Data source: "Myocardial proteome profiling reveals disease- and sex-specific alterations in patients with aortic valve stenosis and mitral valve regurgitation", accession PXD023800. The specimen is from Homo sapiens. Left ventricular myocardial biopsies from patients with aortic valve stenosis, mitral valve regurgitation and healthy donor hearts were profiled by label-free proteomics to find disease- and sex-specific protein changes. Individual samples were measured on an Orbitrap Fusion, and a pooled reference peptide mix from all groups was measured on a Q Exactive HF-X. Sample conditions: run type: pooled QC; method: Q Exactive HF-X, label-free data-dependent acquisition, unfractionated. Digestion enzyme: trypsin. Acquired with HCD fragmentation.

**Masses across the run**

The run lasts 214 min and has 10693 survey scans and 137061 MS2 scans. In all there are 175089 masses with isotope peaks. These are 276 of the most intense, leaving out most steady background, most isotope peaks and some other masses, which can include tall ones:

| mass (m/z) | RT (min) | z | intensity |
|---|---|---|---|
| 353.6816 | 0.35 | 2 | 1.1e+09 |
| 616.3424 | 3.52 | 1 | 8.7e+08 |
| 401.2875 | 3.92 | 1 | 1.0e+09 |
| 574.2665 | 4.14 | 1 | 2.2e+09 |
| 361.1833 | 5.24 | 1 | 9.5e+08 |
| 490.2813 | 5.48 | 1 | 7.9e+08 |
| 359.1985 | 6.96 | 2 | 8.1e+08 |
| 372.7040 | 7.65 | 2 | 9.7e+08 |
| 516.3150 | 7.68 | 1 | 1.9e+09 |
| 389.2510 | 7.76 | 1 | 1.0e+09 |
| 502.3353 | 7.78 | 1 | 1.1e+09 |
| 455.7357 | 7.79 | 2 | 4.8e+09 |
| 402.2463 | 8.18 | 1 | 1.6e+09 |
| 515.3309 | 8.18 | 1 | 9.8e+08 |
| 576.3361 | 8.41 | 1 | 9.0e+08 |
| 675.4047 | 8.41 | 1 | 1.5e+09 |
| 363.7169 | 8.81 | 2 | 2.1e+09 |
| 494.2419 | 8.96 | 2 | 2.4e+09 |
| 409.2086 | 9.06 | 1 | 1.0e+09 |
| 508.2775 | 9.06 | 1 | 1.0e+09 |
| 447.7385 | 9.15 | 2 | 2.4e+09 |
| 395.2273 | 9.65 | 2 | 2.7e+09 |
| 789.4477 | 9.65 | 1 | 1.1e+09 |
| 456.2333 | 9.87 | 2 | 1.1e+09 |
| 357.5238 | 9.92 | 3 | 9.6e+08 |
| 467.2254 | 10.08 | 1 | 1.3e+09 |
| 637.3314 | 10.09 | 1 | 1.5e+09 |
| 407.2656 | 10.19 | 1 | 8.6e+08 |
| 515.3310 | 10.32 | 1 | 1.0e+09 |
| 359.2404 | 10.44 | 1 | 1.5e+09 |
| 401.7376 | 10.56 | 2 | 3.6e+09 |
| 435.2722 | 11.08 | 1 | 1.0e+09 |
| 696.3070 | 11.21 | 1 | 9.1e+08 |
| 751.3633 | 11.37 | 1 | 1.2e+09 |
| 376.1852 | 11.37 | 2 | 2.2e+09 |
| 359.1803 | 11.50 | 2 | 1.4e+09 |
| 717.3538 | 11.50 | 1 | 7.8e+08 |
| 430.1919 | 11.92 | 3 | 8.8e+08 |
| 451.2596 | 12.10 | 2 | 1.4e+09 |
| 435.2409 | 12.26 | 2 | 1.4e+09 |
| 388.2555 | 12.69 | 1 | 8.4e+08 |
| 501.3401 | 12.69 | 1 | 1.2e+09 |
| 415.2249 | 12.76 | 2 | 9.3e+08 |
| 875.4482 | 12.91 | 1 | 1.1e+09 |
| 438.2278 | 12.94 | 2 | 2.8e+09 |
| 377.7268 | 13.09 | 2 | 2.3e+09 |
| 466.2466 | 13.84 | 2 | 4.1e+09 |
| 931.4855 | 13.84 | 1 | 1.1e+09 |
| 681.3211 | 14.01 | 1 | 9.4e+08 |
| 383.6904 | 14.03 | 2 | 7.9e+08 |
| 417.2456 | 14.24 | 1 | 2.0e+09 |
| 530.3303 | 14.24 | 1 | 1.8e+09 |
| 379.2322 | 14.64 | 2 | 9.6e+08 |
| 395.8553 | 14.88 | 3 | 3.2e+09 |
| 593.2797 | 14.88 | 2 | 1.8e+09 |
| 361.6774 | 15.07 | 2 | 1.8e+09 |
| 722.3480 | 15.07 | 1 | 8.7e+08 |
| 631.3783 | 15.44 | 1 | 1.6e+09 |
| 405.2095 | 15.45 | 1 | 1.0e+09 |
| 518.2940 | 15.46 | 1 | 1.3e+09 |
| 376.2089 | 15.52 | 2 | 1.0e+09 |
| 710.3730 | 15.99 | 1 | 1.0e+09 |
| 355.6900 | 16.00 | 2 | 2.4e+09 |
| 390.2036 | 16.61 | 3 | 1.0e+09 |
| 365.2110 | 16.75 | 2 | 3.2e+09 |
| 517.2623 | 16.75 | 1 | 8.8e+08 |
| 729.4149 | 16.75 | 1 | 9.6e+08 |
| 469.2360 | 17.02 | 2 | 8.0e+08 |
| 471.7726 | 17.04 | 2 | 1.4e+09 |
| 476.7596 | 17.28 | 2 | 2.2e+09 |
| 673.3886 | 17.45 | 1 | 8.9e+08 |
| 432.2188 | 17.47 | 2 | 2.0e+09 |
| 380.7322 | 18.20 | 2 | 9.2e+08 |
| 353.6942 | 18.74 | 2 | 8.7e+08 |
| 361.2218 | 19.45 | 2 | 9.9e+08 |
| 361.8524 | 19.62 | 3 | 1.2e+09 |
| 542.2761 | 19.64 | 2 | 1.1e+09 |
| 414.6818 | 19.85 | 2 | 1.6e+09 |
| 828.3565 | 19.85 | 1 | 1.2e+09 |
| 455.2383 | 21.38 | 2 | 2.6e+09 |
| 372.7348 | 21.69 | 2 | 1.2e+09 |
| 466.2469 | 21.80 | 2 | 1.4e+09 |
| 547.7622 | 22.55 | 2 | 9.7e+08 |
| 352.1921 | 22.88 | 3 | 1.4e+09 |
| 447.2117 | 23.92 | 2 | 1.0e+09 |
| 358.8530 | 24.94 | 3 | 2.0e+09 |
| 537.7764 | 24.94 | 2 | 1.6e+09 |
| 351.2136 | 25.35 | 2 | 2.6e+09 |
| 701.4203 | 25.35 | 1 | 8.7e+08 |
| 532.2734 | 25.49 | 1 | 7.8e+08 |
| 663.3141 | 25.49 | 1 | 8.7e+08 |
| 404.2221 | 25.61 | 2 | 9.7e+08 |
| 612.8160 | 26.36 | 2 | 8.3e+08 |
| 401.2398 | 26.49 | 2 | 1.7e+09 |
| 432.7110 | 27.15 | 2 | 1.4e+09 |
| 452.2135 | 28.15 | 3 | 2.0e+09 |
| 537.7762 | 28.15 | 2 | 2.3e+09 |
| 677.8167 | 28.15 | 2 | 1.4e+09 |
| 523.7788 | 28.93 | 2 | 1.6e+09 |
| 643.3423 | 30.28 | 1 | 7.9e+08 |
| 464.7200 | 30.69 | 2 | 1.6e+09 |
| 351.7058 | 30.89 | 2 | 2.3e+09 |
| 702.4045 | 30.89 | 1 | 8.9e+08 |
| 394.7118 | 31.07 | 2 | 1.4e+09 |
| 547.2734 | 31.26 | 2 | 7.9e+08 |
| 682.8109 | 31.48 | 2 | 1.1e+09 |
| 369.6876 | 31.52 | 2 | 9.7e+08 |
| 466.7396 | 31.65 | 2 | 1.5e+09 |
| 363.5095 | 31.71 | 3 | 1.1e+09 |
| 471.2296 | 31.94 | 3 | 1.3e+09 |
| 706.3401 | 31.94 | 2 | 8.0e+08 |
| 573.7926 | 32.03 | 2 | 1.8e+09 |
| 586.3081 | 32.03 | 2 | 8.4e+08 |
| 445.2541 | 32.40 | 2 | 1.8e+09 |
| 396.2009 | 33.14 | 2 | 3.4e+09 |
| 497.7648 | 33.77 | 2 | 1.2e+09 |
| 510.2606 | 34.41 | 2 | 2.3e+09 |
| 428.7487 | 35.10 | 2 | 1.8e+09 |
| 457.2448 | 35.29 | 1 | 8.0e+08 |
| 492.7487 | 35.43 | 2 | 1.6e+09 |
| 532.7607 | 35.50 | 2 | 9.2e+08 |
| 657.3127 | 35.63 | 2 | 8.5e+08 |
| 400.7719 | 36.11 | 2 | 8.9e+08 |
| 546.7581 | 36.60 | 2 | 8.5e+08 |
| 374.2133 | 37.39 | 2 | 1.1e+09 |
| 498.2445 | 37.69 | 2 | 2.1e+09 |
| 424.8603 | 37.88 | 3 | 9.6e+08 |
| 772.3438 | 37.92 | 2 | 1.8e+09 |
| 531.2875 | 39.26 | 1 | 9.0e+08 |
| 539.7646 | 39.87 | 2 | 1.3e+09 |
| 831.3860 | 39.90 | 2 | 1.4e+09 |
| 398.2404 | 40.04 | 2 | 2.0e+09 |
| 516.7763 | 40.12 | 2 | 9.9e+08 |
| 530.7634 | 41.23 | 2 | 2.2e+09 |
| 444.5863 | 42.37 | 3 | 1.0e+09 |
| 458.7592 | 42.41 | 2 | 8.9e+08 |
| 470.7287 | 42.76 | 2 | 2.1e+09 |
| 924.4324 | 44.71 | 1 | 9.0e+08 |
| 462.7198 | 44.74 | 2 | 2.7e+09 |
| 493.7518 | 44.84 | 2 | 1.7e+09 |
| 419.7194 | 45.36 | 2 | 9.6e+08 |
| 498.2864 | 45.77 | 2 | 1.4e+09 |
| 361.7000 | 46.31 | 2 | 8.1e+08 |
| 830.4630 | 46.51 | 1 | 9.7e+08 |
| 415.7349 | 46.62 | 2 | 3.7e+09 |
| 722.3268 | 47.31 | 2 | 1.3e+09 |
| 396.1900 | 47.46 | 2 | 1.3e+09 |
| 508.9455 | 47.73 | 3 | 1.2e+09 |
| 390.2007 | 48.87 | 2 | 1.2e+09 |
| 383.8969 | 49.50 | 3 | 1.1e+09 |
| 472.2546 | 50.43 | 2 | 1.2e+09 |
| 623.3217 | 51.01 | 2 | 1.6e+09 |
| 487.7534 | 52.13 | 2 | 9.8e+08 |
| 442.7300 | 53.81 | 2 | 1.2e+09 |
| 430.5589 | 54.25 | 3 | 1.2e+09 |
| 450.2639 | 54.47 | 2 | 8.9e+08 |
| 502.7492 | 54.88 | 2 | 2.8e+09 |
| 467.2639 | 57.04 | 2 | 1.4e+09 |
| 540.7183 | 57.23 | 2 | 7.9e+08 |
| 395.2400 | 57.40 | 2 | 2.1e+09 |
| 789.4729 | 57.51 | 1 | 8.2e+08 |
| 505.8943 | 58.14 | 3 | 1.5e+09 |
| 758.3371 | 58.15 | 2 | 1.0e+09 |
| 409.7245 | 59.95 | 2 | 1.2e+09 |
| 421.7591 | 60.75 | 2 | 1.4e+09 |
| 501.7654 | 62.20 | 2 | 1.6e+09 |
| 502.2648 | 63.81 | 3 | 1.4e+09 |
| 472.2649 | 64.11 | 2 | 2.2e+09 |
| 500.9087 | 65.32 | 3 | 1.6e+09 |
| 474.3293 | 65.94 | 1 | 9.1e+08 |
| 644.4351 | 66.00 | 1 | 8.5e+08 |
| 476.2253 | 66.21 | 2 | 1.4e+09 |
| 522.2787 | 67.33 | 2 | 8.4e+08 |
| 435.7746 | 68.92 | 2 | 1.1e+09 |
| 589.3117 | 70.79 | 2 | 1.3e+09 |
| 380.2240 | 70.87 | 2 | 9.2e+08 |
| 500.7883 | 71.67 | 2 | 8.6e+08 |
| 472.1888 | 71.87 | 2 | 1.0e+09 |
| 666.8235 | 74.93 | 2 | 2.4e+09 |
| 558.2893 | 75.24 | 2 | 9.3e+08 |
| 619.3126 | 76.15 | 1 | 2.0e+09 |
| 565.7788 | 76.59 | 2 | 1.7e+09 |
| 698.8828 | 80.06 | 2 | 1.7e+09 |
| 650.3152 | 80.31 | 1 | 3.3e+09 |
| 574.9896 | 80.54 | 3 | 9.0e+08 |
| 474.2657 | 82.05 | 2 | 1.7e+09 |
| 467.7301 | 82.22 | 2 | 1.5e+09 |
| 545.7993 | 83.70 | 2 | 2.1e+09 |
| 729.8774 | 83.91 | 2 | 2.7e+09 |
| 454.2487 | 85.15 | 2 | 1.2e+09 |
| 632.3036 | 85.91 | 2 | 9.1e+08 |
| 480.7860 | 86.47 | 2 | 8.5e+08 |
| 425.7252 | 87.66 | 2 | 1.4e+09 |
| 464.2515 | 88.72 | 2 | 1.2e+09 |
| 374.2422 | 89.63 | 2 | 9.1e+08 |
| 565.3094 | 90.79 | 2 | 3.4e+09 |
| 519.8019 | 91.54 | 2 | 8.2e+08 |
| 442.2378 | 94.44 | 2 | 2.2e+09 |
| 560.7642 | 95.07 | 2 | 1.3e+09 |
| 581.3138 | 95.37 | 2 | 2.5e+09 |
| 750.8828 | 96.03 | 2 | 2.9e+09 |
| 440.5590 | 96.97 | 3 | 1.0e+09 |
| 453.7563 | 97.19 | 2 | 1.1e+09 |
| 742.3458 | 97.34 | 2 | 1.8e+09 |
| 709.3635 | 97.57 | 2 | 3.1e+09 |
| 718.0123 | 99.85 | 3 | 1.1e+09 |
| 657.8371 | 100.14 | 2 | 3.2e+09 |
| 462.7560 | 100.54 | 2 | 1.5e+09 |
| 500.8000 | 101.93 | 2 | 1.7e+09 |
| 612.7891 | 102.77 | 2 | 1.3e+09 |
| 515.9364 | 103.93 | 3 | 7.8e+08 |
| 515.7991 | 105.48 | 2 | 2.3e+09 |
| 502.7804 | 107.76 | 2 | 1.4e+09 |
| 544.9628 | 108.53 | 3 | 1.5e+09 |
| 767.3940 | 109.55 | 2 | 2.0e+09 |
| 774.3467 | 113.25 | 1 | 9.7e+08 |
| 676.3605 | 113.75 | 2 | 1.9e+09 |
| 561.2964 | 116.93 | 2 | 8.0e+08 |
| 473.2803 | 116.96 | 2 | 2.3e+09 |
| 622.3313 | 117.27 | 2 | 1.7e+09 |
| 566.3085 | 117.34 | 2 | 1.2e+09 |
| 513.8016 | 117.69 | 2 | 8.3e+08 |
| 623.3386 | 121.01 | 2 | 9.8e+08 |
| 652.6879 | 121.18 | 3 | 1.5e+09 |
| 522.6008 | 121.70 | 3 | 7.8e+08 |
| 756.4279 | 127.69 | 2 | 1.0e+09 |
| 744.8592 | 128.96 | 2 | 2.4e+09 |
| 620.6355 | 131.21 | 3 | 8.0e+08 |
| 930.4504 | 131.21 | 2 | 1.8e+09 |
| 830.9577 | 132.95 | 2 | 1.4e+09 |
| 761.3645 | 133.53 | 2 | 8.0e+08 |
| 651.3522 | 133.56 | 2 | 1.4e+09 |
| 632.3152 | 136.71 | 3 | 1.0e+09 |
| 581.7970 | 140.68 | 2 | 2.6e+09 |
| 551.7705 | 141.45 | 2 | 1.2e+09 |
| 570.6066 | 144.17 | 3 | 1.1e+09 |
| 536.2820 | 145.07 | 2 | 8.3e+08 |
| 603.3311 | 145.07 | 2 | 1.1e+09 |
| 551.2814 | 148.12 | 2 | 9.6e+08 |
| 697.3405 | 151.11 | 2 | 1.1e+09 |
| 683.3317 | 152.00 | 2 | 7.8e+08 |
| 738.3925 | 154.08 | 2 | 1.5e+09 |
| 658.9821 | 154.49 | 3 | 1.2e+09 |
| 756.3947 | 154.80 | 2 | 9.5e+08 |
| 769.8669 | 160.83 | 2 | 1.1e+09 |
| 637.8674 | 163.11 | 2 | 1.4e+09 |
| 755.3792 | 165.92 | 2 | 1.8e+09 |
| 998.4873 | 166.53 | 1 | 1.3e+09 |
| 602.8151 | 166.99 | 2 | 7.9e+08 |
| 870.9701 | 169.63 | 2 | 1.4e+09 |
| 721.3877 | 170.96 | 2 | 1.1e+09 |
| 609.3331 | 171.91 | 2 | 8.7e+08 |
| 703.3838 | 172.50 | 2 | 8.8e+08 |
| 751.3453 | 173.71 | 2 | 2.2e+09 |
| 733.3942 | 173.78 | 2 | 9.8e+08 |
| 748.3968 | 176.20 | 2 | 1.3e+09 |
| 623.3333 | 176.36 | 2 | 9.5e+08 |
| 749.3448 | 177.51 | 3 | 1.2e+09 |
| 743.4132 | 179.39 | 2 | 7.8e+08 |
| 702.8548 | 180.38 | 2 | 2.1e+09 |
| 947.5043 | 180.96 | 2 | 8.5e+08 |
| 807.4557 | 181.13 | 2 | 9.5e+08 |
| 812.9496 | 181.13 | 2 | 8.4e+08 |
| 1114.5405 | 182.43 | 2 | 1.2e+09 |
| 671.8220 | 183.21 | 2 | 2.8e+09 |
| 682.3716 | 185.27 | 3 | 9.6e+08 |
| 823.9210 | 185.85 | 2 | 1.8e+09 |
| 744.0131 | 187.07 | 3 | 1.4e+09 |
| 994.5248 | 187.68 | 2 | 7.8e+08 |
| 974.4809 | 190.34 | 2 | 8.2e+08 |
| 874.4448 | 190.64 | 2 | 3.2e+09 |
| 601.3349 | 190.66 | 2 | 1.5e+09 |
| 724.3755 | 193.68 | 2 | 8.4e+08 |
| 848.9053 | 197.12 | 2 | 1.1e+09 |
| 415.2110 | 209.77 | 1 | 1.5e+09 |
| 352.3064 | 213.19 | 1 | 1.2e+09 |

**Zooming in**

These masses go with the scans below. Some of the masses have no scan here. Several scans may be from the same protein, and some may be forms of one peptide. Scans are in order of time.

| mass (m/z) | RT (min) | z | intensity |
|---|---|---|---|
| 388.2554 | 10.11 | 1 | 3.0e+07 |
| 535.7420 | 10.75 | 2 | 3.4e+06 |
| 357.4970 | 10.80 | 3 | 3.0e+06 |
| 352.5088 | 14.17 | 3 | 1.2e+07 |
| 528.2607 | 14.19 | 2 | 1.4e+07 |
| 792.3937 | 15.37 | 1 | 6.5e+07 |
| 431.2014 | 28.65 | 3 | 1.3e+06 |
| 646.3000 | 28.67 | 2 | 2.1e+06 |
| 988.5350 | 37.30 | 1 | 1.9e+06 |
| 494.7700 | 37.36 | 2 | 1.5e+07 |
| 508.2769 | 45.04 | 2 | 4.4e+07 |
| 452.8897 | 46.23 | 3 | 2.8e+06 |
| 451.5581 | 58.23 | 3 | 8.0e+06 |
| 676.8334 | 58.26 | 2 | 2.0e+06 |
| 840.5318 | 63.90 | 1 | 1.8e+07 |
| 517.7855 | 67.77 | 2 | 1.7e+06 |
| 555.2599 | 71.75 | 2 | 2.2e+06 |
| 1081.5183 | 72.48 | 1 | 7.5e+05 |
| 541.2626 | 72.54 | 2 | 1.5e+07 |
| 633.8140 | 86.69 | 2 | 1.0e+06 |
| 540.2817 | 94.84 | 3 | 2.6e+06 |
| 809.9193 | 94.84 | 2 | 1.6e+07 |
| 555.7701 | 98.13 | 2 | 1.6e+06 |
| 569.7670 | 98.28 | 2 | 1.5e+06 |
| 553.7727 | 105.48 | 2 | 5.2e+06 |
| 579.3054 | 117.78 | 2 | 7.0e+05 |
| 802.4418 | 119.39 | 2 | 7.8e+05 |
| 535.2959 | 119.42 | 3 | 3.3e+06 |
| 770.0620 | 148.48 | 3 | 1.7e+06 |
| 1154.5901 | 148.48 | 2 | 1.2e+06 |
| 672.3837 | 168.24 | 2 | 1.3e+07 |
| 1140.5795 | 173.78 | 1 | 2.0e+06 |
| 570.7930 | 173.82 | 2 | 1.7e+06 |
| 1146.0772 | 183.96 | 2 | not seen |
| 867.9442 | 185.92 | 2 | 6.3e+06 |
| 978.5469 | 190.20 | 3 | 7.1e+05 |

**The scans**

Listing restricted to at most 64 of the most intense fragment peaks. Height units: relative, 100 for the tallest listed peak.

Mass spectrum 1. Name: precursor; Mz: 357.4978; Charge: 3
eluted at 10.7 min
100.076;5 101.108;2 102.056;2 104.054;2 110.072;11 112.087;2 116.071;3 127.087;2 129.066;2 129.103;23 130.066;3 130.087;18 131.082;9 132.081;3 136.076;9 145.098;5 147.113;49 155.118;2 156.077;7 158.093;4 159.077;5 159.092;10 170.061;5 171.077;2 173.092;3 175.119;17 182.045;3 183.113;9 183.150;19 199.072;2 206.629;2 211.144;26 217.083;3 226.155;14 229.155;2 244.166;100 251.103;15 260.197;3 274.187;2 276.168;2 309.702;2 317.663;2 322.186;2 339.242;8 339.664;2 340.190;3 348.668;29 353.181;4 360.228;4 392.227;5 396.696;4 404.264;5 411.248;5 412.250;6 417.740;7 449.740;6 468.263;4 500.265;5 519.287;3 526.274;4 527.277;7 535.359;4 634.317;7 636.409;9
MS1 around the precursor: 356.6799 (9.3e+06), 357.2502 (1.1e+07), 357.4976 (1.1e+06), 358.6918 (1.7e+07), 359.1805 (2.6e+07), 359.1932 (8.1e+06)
Fragment matches: 147.11 = y1, 404.26 = y3, 519.29 = y4, 634.32 = y5, 317.66 = y5^2+, 353.18 = y6^2+, 396.70 = y7^2+, 129.10 = y1-H2O, 130.09 = y1-NH3, 251.10 = a2, 101.11 = imm. K, 112.09 = imm. R-NH3, 136.08 = imm. Y
Best hit: DYSADDTRK (99%)

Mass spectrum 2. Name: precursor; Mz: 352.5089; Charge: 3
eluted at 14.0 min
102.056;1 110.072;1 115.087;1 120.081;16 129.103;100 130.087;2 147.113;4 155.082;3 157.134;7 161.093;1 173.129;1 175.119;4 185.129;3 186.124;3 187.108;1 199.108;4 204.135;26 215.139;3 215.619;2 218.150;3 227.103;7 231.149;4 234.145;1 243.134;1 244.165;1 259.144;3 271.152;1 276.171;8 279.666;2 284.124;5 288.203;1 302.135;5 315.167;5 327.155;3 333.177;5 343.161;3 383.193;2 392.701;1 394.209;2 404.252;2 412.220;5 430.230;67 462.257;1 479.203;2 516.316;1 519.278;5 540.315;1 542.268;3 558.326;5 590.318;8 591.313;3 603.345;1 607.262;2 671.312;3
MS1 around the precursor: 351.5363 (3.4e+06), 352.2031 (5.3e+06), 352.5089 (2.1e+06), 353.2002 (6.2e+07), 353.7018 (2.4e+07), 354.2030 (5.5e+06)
Fragment matches: 175.12 = y1, 542.27 = y4, 671.31 = y5, 392.70 = y6^2+, 327.16 = y5-H2O^2+, 102.06 = a1, 110.07 = imm. H
Best hit: EAALEETHR (90%)

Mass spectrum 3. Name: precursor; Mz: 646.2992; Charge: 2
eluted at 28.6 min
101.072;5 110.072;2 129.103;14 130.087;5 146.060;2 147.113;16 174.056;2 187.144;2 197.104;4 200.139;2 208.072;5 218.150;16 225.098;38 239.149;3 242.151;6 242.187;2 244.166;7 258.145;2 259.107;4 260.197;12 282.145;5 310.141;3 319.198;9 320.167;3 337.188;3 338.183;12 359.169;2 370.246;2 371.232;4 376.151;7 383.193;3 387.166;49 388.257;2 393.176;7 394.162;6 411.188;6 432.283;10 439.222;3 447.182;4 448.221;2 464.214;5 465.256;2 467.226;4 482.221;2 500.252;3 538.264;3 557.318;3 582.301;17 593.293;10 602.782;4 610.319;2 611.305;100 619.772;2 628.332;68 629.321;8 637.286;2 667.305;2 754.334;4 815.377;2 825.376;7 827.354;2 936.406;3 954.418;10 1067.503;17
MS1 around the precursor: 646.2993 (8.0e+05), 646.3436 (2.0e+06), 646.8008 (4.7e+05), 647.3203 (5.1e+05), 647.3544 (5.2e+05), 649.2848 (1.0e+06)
Fragment matches: 147.11 = y1, 337.19 = y2, 667.31 = y5, 754.33 = y6, 825.38 = y7, 954.42 = y8, 1067.50 = y9, 602.78 = y10^2+, 225.10 = b2, 338.18 = b3, 467.23 = b4, 538.26 = b5, 827.35 = b8, 129.10 = y1-H2O, 130.09 = y1-NH3, 448.22 = y3-NH3, 936.41 = y8-H2O, 197.10 = a2, 101.07 = imm. Q, 110.07 = imm. H
Best hit: SHLEASSDQW(kyn)K (90%)

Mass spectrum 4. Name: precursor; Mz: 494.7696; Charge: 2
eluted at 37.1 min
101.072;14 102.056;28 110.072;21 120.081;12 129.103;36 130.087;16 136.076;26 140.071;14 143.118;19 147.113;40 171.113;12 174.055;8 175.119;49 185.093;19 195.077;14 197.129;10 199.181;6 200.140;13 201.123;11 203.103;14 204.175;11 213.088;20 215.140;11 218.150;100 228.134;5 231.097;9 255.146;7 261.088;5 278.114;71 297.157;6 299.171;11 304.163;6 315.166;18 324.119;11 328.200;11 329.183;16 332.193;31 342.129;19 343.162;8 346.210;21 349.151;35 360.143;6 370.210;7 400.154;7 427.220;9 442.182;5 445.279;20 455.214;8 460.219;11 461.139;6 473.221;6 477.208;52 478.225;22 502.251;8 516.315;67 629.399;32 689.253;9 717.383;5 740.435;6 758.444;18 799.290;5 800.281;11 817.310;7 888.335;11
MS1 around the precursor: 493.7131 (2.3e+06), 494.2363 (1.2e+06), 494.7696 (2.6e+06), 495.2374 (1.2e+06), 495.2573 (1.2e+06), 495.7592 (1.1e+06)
Fragment matches: 147.11 = y1, 218.15 = y2, 346.21 = y3, 445.28 = y4, 516.32 = y5, 629.40 = y6, 758.44 = y7, 231.10 = b2, 360.14 = b3, 473.22 = b4, 129.10 = y1-H2O, 130.09 = y1-NH3, 200.14 = y2-H2O, 201.12 = y2-NH3, 328.20 = y3-H2O, 329.18 = y3-NH3, 740.44 = y7-H2O, 213.09 = b2-H2O, 342.13 = b3-H2O, 455.21 = b4-H2O, 102.06 = a1, 203.10 = a2, 299.17 = internal AVQ, 370.21 = internal AVQA, 101.07 = imm. Q
Best hit: ETEIAVQAK (99%)

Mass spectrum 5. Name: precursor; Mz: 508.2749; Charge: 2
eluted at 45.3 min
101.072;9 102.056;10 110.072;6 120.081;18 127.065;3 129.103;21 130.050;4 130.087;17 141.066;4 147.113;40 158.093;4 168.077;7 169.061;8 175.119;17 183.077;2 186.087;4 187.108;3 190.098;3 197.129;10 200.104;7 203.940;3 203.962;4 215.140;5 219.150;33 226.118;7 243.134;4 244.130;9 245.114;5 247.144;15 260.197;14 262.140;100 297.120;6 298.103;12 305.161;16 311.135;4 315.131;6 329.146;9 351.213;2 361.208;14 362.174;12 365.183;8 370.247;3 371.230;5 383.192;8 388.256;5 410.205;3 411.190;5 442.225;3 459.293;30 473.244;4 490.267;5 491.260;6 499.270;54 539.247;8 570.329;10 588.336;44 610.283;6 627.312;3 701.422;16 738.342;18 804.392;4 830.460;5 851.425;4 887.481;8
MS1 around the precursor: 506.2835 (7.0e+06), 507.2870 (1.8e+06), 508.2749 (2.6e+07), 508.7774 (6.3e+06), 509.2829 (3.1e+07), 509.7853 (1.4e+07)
Fragment matches: 147.11 = y1, 260.20 = y2, 388.26 = y3, 459.29 = y4, 588.34 = y5, 701.42 = y6, 351.21 = y6^2+, 830.46 = y7, 887.48 = y8, 186.09 = b2, 315.13 = b3, 129.10 = y1-H2O, 130.09 = y1-NH3, 370.25 = y3-H2O, 371.23 = y3-NH3, 570.33 = y5-H2O, 168.08 = b2-H2O, 169.06 = b2-NH3, 297.12 = b3-H2O, 298.10 = b3-NH3, 410.21 = b4-H2O, 411.19 = b4-NH3, 539.25 = b5-H2O, 610.28 = b6-H2O, 738.34 = b7-H2O, 851.43 = b8-H2O, 101.07 = a1, 158.09 = a2, 499.27 = precursor-H2O^2+, 200.10 = internal AQ, 215.14 = internal EI-CO, 243.13 = internal EI, 311.14 = internal EAQ-H2O, 329.15 = internal EAQ, 102.06 = imm. E
Best hit: QGEIEAQIK (99%)

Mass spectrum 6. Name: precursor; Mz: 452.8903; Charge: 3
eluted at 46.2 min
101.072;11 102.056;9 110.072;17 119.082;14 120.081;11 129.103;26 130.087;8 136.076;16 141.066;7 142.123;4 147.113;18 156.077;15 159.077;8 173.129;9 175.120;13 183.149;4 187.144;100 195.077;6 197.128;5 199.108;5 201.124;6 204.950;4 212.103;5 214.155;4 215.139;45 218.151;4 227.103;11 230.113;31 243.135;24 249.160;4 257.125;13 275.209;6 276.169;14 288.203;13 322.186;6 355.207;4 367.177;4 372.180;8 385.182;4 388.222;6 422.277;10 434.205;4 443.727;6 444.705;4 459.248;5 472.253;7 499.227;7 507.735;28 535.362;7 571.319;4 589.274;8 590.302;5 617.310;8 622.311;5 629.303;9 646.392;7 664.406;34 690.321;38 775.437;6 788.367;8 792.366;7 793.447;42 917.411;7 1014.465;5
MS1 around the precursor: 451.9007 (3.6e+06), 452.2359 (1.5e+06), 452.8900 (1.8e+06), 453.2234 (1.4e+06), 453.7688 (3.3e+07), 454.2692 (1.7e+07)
Fragment matches: 147.11 = y1, 218.15 = y2, 355.21 = y3, 788.37 = y6, 917.41 = y7, 1014.47 = y8, 507.74 = y8^2+, 230.11 = b2, 129.10 = y1-H2O, 130.09 = y1-NH3, 201.12 = y2-NH3, 499.23 = y8-NH3^2+, 212.10 = b2-H2O, 101.07 = imm. Q, 102.06 = imm. E, 110.07 = imm. H
Best hit: TQIPENW(kyn)EHAK (85%)

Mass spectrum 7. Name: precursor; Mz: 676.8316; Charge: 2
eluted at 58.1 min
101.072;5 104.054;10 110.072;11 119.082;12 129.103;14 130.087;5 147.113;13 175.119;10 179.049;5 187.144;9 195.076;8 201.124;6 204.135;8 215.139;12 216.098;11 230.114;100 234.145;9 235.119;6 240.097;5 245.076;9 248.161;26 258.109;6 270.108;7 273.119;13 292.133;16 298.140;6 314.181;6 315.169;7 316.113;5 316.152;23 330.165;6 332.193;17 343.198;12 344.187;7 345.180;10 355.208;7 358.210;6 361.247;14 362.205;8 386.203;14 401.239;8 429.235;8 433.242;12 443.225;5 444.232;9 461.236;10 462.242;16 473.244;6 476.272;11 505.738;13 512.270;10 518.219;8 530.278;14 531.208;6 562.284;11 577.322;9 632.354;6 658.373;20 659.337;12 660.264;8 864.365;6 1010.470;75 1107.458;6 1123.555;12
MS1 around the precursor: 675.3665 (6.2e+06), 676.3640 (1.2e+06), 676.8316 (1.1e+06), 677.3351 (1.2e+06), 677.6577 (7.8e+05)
Compared with scan 6, this peptide measures about 4.00 Da lighter. The peaks in common include that scan's b2, y1 and y3. Moved by the same mass, divided by the ion's charge: that scan's y8 to 1010.47, y8^2+ to 505.74.
Fragment matches: 147.11 = y1, 355.21 = y3, 1010.47 = y8, 505.74 = y8^2+, 1123.56 = y9, 562.28 = y9^2+, 230.11 = b2, 343.20 = b3, 129.10 = y1-H2O, 130.09 = y1-NH3, 201.12 = y2-NH3, 101.07 = imm. Q, 110.07 = imm. H
Best hit: TQIPENWEHAK (90%)

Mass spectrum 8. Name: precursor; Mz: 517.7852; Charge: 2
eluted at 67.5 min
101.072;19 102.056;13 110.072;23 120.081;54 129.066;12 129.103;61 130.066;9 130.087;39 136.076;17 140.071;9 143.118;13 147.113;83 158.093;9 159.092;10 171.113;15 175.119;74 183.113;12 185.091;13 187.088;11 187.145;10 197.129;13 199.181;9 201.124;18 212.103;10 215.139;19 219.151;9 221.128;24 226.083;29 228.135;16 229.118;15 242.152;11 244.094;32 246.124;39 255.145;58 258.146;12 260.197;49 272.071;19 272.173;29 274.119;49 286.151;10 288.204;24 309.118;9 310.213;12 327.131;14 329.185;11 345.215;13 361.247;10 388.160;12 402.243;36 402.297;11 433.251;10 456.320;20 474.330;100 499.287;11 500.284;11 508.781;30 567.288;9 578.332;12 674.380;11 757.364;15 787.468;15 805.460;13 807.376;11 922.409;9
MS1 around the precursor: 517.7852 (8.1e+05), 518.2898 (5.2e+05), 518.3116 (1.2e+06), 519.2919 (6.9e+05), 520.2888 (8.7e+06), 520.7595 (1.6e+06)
Fragment matches: 147.11 = y1, 260.20 = y2, 578.33 = y4, 805.46 = y6, 129.10 = y1-H2O, 130.09 = y1-NH3, 433.25 = y3-NH3, 674.38 = y5-NH3, 212.10 = b2-H2O, 327.13 = b3-NH3, 567.29 = b5-H2O, 757.36 = b6-H2O, 101.07 = a1, 508.78 = precursor-H2O^2+, 159.09 = imm. W
Best hit: QTNLQW(kyn)IK (90%)

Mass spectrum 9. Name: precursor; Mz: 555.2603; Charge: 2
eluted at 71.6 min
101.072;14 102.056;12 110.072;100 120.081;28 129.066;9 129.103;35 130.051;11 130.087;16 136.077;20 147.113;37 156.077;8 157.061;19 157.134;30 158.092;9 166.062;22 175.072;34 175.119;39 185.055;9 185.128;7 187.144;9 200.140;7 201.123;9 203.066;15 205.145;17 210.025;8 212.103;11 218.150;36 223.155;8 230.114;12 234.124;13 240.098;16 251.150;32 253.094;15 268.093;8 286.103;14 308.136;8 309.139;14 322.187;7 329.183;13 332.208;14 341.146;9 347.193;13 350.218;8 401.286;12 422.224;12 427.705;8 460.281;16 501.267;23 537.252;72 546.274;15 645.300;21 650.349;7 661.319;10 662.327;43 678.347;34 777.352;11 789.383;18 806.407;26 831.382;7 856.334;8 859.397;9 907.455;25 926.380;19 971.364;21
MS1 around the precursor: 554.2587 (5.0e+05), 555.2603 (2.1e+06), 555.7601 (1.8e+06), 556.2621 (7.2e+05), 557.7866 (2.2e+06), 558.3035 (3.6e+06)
Fragment matches: 147.11 = y1, 218.15 = y2, 347.19 = y3, 460.28 = y4, 678.35 = y5, 806.41 = y6, 907.46 = y7, 203.07 = b2, 129.10 = y1-H2O, 130.09 = y1-NH3, 200.14 = y2-H2O, 201.12 = y2-NH3, 329.18 = y3-H2O, 661.32 = y5-NH3, 789.38 = y6-NH3, 185.06 = b2-H2O, 286.10 = b3-H2O, 175.07 = a2, 101.07 = imm. Q, 102.06 = imm. E
Best hit: DSTQW(diox)LEAK (90%)

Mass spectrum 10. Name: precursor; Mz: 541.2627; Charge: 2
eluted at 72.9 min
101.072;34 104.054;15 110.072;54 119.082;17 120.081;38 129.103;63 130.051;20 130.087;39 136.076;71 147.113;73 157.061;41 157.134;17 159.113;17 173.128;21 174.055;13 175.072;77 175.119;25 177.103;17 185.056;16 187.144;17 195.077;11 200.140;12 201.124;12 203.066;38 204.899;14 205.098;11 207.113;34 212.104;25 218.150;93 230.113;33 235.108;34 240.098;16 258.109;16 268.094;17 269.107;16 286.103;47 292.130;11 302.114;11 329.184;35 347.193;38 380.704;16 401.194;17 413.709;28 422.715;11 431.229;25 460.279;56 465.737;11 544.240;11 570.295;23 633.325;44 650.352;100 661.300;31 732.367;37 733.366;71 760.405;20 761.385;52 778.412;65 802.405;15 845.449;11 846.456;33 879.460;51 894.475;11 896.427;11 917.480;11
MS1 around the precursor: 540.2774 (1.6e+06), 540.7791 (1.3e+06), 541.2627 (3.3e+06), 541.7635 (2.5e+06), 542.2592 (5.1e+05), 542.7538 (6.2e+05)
Relative to scan 9, the neutral mass is about 28.00 Da lighter. The peaks in common include that scan's b2, y1, y2, y3 and y4. Moved by the same mass: scan 9's y5 to 650.35, y6 to 778.41, y7 to 879.46.
Fragment matches: 147.11 = y1, 218.15 = y2, 347.19 = y3, 460.28 = y4, 650.35 = y5, 778.41 = y6, 879.46 = y7, 203.07 = b2, 129.10 = y1-H2O, 130.09 = y1-NH3, 200.14 = y2-H2O, 201.12 = y2-NH3, 329.18 = y3-H2O, 633.33 = y5-NH3, 760.41 = y6-H2O, 761.39 = y6-NH3, 380.70 = y6-H2O^2+, 431.23 = y7-H2O^2+, 185.06 = b2-H2O, 286.10 = b3-H2O, 175.07 = a2, 212.10 = internal TQ-H2O, 230.11 = internal TQ, 101.07 = imm. Q
Best hit: DSTQW(kyn)LEAK (90%)

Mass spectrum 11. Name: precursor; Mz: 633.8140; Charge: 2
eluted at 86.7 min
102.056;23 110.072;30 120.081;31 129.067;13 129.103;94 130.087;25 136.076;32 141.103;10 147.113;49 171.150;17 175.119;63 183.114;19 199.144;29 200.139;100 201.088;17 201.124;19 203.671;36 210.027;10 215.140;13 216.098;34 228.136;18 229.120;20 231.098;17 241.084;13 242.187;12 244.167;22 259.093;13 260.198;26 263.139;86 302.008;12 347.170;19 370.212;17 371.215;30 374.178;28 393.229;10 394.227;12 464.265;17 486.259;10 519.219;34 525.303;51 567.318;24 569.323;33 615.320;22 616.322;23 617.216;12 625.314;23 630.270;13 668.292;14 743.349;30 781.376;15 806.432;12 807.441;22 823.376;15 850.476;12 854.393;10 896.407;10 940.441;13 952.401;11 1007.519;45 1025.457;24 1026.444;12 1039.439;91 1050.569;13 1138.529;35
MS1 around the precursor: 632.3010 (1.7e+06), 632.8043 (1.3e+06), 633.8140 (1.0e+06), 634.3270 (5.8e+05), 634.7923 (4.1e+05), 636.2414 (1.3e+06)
Fragment matches: 147.11 = y1, 668.29 = y5, 781.38 = y6, 896.41 = y7, 1025.46 = y8, 1138.53 = y9, 242.19 = b2, 486.26 = b4, 129.10 = y1-H2O, 130.09 = y1-NH3, 347.17 = y2-H2O, 102.06 = imm. E
Best hit: KLEDLSSEW(diox)K (40%)

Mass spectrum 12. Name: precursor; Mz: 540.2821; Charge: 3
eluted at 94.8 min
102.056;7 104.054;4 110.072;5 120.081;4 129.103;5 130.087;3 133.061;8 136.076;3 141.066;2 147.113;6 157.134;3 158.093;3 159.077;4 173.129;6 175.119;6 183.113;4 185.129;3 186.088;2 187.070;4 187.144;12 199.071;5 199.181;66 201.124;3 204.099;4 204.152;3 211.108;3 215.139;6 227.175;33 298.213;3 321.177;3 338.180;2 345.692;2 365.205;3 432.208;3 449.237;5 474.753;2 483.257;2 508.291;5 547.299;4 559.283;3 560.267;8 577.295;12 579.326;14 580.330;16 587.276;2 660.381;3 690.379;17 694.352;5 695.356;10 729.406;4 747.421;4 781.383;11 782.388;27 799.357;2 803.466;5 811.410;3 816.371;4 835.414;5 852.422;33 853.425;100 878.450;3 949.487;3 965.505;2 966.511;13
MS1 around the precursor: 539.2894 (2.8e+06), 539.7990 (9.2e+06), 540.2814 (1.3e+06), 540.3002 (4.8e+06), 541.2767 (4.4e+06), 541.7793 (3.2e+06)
Fragment matches: 147.11 = y1, 321.18 = y3, 449.24 = y4, 577.30 = y5, 690.38 = y6, 345.69 = y6^2+, 803.47 = y7, 215.14 = b2, 816.37 = b8, 129.10 = y1-H2O, 130.09 = y1-NH3, 432.21 = y4-NH3, 559.28 = y5-H2O, 560.27 = y5-NH3, 483.26 = b5-H2O, 799.36 = b8-NH3, 187.14 = a2, 102.06 = imm. E
Best hit: TLNATGEEIIQQSSK (99%)
Probable co-eluting peptide: LLASDAGLYR, 2+, precursor 539.80. Ions: 175.12 = y1, 227.18 = b2, 298.21 = b3, 338.18 = y2, 508.29 = y4, 579.33 = y5, 694.35 = y6, 781.38 = y7, 852.42 = y8, 965.51 = y9

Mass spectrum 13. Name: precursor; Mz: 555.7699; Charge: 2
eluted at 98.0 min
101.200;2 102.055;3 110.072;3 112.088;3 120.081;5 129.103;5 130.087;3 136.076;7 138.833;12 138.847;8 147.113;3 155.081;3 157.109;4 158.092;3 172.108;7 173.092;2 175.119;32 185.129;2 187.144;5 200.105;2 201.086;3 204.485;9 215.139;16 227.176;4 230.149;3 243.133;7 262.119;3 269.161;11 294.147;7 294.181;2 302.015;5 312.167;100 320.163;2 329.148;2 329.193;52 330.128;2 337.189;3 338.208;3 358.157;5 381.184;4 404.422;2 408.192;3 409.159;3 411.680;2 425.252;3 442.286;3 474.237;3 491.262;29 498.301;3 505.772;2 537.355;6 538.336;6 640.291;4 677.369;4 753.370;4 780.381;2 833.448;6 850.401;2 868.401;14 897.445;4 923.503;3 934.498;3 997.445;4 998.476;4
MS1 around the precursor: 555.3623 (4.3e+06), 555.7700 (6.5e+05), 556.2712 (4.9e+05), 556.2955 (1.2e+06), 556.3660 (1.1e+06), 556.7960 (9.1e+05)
Fragment matches: 147.11 = y1, 337.19 = y2, 640.29 = y5, 753.37 = y6, 868.40 = y7, 997.45 = y8, 243.13 = b2, 358.16 = b3, 129.10 = y1-H2O, 130.09 = y1-NH3, 320.16 = y2-NH3, 850.40 = y7-H2O, 215.14 = a2, 102.06 = imm. E
Best hit: LEDLSSEW(kyn)K (40%)

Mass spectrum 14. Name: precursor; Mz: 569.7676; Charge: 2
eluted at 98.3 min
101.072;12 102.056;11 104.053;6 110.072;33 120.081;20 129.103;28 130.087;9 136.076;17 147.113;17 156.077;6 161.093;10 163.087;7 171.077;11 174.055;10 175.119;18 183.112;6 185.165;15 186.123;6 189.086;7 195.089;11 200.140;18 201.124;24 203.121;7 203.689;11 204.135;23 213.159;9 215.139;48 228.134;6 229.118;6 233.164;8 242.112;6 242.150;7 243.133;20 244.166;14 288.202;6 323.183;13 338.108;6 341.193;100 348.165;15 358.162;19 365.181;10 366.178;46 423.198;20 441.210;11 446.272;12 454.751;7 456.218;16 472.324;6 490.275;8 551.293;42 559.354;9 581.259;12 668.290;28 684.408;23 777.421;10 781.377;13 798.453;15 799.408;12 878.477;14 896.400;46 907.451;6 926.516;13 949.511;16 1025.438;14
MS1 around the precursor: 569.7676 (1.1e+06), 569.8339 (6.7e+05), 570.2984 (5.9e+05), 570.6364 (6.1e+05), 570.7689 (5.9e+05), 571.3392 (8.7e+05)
Fragment matches: 147.11 = y1, 365.18 = y2, 581.26 = y4, 668.29 = y5, 781.38 = y6, 896.40 = y7, 1025.44 = y8, 243.13 = b2, 358.16 = b3, 129.10 = y1-H2O, 130.09 = y1-NH3, 215.14 = a2, 102.06 = imm. E
Best hit: LEDLSSEW(diox)K (90%)

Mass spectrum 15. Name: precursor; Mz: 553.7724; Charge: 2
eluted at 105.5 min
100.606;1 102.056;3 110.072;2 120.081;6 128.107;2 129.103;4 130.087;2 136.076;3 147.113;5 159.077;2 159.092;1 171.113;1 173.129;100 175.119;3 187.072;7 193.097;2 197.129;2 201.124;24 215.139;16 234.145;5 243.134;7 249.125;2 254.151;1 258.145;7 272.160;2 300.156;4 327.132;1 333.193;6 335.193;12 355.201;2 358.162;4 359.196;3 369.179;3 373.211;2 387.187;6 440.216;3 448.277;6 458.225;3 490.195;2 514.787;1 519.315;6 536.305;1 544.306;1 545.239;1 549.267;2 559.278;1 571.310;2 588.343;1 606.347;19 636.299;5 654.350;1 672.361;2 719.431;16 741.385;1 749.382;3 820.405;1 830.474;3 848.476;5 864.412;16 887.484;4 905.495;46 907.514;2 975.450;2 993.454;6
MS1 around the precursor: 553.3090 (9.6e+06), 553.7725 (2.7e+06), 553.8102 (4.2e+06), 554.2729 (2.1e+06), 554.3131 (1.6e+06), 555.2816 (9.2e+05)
Against scan 14, this peptide measures about 31.99 Da lighter. Recurring here: that scan's b2, b3 and y1. Shifted by that mass: that scan's y2 to 333.19, y4 to 549.27, y5 to 636.30, y6 to 749.38, y7 to 864.41.
Fragment matches: 147.11 = y1, 333.19 = y2, 549.27 = y4, 636.30 = y5, 749.38 = y6, 864.41 = y7, 993.45 = y8, 243.13 = b2, 358.16 = b3, 129.10 = y1-H2O, 130.09 = y1-NH3, 975.45 = y8-H2O, 215.14 = a2, 102.06 = imm. E, 159.09 = imm. W
Best hit: LEDLSSEWK (99%)
Probable co-eluting peptide: SLGEISALTSK, 2+, precursor 553.31. Ions: 201.12 = b2, 234.15 = y2, 258.15 = b3, 335.19 = y3, 387.19 = b4, 448.28 = y4, 519.32 = y5, 606.35 = y6, 719.43 = y7, 848.48 = y8, 905.50 = y9

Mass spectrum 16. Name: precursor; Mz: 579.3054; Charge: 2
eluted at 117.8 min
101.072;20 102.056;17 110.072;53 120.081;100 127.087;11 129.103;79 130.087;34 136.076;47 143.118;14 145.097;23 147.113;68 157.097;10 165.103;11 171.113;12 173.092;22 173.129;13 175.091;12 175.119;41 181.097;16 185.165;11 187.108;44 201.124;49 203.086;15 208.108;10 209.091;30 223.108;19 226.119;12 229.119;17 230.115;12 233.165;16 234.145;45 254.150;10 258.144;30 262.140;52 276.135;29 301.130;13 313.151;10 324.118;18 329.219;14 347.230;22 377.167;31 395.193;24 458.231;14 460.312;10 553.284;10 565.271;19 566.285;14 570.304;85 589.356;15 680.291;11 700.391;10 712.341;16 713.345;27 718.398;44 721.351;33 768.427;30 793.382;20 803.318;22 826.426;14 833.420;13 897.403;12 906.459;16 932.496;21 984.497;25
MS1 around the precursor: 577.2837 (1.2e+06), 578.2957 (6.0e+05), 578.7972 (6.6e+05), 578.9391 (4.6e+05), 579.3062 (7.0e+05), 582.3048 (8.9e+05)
Fragment matches: 147.11 = y1, 234.15 = y2, 347.23 = y3, 460.31 = y4, 589.36 = y5, 718.40 = y6, 932.50 = y8, 226.12 = b2, 129.10 = y1-H2O, 130.09 = y1-NH3, 329.22 = y3-H2O, 700.39 = y6-H2O, 208.11 = b2-H2O, 209.09 = b2-NH3, 324.12 = b3-NH3, 680.29 = b6-H2O, 906.46 = b8-H2O, 101.07 = a1, 313.15 = a3, 570.30 = precursor-H2O^2+, 102.06 = imm. E
Best hit: QPDVEEILSK (99%)

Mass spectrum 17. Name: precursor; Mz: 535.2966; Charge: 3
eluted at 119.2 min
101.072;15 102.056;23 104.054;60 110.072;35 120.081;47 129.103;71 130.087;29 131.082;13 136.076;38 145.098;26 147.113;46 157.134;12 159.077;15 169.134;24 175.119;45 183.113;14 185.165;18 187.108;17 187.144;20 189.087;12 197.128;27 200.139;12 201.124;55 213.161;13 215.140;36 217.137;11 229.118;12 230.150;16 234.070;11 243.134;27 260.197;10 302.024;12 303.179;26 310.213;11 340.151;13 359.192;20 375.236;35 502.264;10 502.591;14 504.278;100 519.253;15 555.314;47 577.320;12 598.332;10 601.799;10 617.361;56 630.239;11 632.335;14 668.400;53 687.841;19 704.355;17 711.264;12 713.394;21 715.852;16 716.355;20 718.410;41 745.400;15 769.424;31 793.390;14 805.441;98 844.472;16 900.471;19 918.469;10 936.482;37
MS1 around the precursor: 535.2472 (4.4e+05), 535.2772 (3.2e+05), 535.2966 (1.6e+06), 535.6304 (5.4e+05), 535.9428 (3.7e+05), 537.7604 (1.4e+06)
Fragment matches: 175.12 = y1, 375.24 = y3, 504.28 = y4, 617.36 = y5, 718.41 = y6, 805.44 = y7, 936.48 = y8, 230.15 = b2, 359.19 = b3, 555.31 = b5, 668.40 = b6, 918.47 = y8-H2O, 310.21 = internal PVI, 102.06 = imm. E, 104.05 = imm. M
Best hit: TKEPVIMSTLETVR (99%)

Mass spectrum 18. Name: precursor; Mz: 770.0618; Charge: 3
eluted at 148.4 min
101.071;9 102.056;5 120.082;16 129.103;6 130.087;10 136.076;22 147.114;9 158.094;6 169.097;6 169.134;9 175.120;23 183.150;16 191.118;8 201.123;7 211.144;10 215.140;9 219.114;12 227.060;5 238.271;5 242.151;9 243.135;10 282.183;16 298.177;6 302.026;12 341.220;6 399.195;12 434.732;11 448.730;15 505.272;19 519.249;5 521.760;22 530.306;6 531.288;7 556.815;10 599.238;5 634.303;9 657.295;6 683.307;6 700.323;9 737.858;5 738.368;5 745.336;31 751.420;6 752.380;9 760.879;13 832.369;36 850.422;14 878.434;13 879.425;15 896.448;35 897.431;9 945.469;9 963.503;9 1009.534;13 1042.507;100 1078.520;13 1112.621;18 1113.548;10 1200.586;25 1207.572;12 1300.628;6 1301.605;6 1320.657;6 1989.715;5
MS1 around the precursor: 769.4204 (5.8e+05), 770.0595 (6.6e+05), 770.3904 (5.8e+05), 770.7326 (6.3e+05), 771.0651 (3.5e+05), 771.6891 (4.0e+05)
Fragment matches: 147.11 = y1, 519.25 = y4, 745.34 = y6, 832.37 = y7, 945.47 = y8, 1042.51 = y9, 521.76 = y9^2+, 1113.55 = y10, 1200.59 = y11, 242.15 = b2, 700.32 = b7, 896.45 = b9, 1009.53 = b10, 129.10 = y1-H2O, 130.09 = y1-NH3, 683.31 = b7-NH3, 878.43 = b9-H2O, 879.43 = b9-NH3, 101.07 = a1, 169.10 = internal AP, 183.15 = internal PI-CO, 201.12 = internal IS, 211.14 = internal PI, 282.18 = internal API, 298.18 = internal PIS, 599.24 = internal PEEQD, 102.06 = imm. E
Best hit: QLNETGGPVLVSAPISPEEQDK (99%)

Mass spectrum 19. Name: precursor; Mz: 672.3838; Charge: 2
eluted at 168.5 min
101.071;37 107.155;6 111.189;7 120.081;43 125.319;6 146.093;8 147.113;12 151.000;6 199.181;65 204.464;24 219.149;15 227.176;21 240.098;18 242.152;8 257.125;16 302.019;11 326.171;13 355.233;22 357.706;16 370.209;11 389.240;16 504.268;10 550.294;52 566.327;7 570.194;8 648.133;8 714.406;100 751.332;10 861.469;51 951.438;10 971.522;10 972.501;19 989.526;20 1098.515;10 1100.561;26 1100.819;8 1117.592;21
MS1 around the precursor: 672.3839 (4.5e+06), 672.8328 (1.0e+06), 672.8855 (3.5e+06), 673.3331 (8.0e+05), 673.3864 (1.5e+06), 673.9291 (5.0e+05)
Fragment matches: 147.11 = y1, 389.24 = y3, 504.27 = y4, 714.41 = y6, 357.71 = y6^2+, 861.47 = y7, 989.53 = y8, 1117.59 = y9, 227.18 = b2, 355.23 = b3, 971.52 = y8-H2O, 972.50 = y8-NH3, 1100.56 = y9-NH3, 550.29 = y9-H2O^2+, 199.18 = a2, 242.15 = internal LQ, 257.13 = internal QQ, 326.17 = internal PLD, 370.21 = internal LQQ, 101.07 = imm. Q, 120.08 = imm. F
Best hit: LLQQFPLDLEK (99%)

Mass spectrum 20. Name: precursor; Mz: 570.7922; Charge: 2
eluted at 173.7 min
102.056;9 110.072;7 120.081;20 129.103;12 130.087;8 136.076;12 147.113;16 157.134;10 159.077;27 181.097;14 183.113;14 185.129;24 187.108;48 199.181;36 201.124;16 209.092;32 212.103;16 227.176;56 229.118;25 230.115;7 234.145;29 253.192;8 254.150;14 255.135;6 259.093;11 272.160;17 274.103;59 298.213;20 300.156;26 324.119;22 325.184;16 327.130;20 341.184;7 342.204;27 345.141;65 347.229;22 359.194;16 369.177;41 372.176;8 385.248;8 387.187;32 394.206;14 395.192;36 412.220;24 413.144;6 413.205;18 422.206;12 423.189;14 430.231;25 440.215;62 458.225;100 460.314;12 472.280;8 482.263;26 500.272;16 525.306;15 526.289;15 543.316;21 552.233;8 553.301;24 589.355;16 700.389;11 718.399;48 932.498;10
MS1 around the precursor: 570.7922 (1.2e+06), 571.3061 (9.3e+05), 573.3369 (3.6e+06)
Against scan 16, the neutral mass is about 17.03 Da lighter. Shared peaks include scan 16's y1, y2, y3, y4, y5, y6 and y8. Moved by the same mass: scan 16's b2 to 209.09.
Fragment matches: 147.11 = y1, 234.15 = y2, 347.23 = y3, 460.31 = y4, 589.36 = y5, 718.40 = y6, 932.50 = y8, 209.09 = b2, 324.12 = b3, 423.19 = b4, 552.23 = b5, 129.10 = y1-H2O, 130.09 = y1-NH3, 700.39 = y6-H2O, 181.10 = a2, 395.19 = a4, 102.06 = imm. E
Best hit: (pyro)-QPDVEEILSK (99%)

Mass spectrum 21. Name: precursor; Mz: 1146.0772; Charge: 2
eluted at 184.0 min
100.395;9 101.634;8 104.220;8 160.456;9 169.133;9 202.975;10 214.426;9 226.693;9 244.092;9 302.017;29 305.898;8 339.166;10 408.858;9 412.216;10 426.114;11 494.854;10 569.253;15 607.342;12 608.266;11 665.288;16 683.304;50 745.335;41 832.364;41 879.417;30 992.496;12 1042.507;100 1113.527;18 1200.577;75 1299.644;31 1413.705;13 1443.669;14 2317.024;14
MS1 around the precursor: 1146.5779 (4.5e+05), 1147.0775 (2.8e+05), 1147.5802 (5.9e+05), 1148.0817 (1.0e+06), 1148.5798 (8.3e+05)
Relative to scan 18, this peptide measures about 17.02 Da lighter. Shared peaks include that scan's y6, y7, y9, y10 and y11. Moved by the same mass: scan 18's b7 to 683.30, b9 to 879.42, b10 to 992.50.
Fragment matches: 745.34 = y6, 832.36 = y7, 1042.51 = y9, 1113.53 = y10, 1200.58 = y11, 1299.64 = y12, 339.17 = b3, 569.25 = b5, 683.30 = b7, 879.42 = b9, 992.50 = b10, 608.27 = b6-H2O, 665.29 = b7-H2O, 244.09 = internal NE
Best hit: (pyro)-QLNETGGPVLVSAPISPEEQDK (90%)

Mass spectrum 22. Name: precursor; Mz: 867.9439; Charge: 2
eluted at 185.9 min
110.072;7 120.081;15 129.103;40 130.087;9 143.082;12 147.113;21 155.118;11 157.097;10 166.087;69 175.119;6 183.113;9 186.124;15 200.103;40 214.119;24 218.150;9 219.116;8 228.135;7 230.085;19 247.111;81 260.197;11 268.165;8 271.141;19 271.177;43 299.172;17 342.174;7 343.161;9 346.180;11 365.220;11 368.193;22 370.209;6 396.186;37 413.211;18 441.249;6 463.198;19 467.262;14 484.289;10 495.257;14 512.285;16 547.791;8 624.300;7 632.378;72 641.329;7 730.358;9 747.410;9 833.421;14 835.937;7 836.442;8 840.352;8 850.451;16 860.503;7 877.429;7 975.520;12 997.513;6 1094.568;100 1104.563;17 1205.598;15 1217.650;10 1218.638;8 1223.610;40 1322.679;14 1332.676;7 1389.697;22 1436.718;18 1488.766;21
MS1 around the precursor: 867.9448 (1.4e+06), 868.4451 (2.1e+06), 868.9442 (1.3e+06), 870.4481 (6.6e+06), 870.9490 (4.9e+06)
Fragment matches: 147.11 = y1, 260.20 = y2, 747.41 = y6, 975.52 = y8, 1104.56 = y9, 1217.65 = y10, 1332.68 = y11, 1389.70 = y12, 1488.77 = y13, 247.11 = b2, 346.18 = b3, 129.10 = y1-H2O, 130.09 = y1-NH3, 183.11 = b2-CH4SO, 219.12 = a2, 835.94 = precursor-CH4SO^2+, 343.16 = internal DIN, 836.44 = precursor-CH4SO^2+ isotope
Best hit: VM(ox)VGDLEDINEMIIK (90%)

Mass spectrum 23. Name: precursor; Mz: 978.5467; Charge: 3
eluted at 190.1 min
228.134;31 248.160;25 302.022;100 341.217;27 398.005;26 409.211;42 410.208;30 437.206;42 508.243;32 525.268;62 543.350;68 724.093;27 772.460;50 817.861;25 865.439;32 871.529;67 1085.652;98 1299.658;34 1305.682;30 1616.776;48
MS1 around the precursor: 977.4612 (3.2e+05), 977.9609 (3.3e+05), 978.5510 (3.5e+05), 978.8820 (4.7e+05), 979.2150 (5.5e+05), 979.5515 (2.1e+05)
Fragment matches: 248.16 = y2, 543.35 = y5, 772.46 = y7, 871.53 = y8, 1085.65 = y10, 525.27 = b5, 437.21 = b4-NH3, 508.24 = b5-NH3, 1305.68 = b14-NH3
Best hit: QPDLAPGLTTIGASPTQTVTLVTQPVVTK (60%)

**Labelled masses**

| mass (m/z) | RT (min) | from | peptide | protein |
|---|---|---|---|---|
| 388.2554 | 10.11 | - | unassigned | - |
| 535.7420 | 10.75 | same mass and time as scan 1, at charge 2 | DYSADDTRK | DMD |
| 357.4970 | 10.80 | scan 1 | DYSADDTRK | DMD |
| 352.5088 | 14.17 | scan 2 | EAALEETHR | DMD |
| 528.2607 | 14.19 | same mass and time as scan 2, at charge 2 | EAALEETHR | DMD |
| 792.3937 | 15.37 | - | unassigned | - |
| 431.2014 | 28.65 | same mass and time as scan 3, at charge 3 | SHLEASSDQW(kyn)K | DMD |
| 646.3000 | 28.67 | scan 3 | SHLEASSDQW(kyn)K | DMD |
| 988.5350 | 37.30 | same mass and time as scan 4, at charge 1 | ETEIAVQAK | DMD |
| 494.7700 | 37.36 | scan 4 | ETEIAVQAK | DMD |
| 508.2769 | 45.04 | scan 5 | QGEIEAQIK | DMD |
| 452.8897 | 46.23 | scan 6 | TQIPENW(kyn)EHAK | DMD |
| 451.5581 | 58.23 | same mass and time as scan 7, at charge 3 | TQIPENWEHAK | DMD |
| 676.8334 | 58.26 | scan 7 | TQIPENWEHAK | DMD |
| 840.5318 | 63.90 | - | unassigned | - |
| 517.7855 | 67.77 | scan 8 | QTNLQW(kyn)IK | DMD |
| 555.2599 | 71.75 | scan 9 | DSTQW(diox)LEAK | DMD |
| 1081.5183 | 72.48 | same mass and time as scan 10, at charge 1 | DSTQW(kyn)LEAK | DMD |
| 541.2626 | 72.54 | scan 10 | DSTQW(kyn)LEAK | DMD |
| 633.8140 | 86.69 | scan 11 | KLEDLSSEW(diox)K (only a guess) | DMD, if the peptide is right |
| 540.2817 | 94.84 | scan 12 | TLNATGEEIIQQSSK | DMD |
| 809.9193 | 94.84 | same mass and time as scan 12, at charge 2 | TLNATGEEIIQQSSK | DMD |
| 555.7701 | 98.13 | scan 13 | LEDLSSEW(kyn)K (only a guess) | DMD, if the peptide is right |
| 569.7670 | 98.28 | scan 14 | LEDLSSEW(diox)K | DMD |
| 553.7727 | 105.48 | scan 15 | LEDLSSEWK | DMD |
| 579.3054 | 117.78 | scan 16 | QPDVEEILSK | DMD |
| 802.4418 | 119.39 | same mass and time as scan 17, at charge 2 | TKEPVIMSTLETVR | DMD |
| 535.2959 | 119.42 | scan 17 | TKEPVIMSTLETVR | DMD |
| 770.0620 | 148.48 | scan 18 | QLNETGGPVLVSAPISPEEQDK | DMD |
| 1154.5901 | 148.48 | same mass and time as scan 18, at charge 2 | QLNETGGPVLVSAPISPEEQDK | DMD |
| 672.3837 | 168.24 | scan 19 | LLQQFPLDLEK | DMD |
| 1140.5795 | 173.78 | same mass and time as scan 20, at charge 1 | (pyro)-QPDVEEILSK | DMD |
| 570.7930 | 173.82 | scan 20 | (pyro)-QPDVEEILSK | DMD |
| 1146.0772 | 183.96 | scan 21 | (pyro)-QLNETGGPVLVSAPISPEEQDK | DMD |
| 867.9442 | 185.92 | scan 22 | VM(ox)VGDLEDINEMIIK | DMD |
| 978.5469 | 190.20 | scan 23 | QPDLAPGLTTIGASPTQTVTLVTQPVVTK (uncertain) | DMD, if the peptide is right |

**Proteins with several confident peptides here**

- Scans 1, 2, 3, 4, 5, 6, 7, 8, 9, 10, 12, 14, 15, 16, 17, 18, 19, 20, 21 and 22: 15 peptides of Dystrophin (DMD, P11532). These scans cover residues 2130-2140, 2161-2175, 2269-2290, 2297-2304, 2313-2321, 2367-2385, 2403-2411, 2498-2512, 2581-2589, 2650-2658, 2681-2700, 2798-2808 and 2857-2870 of its 3685 residues. Scans 11, 13 and 23 may belong here too.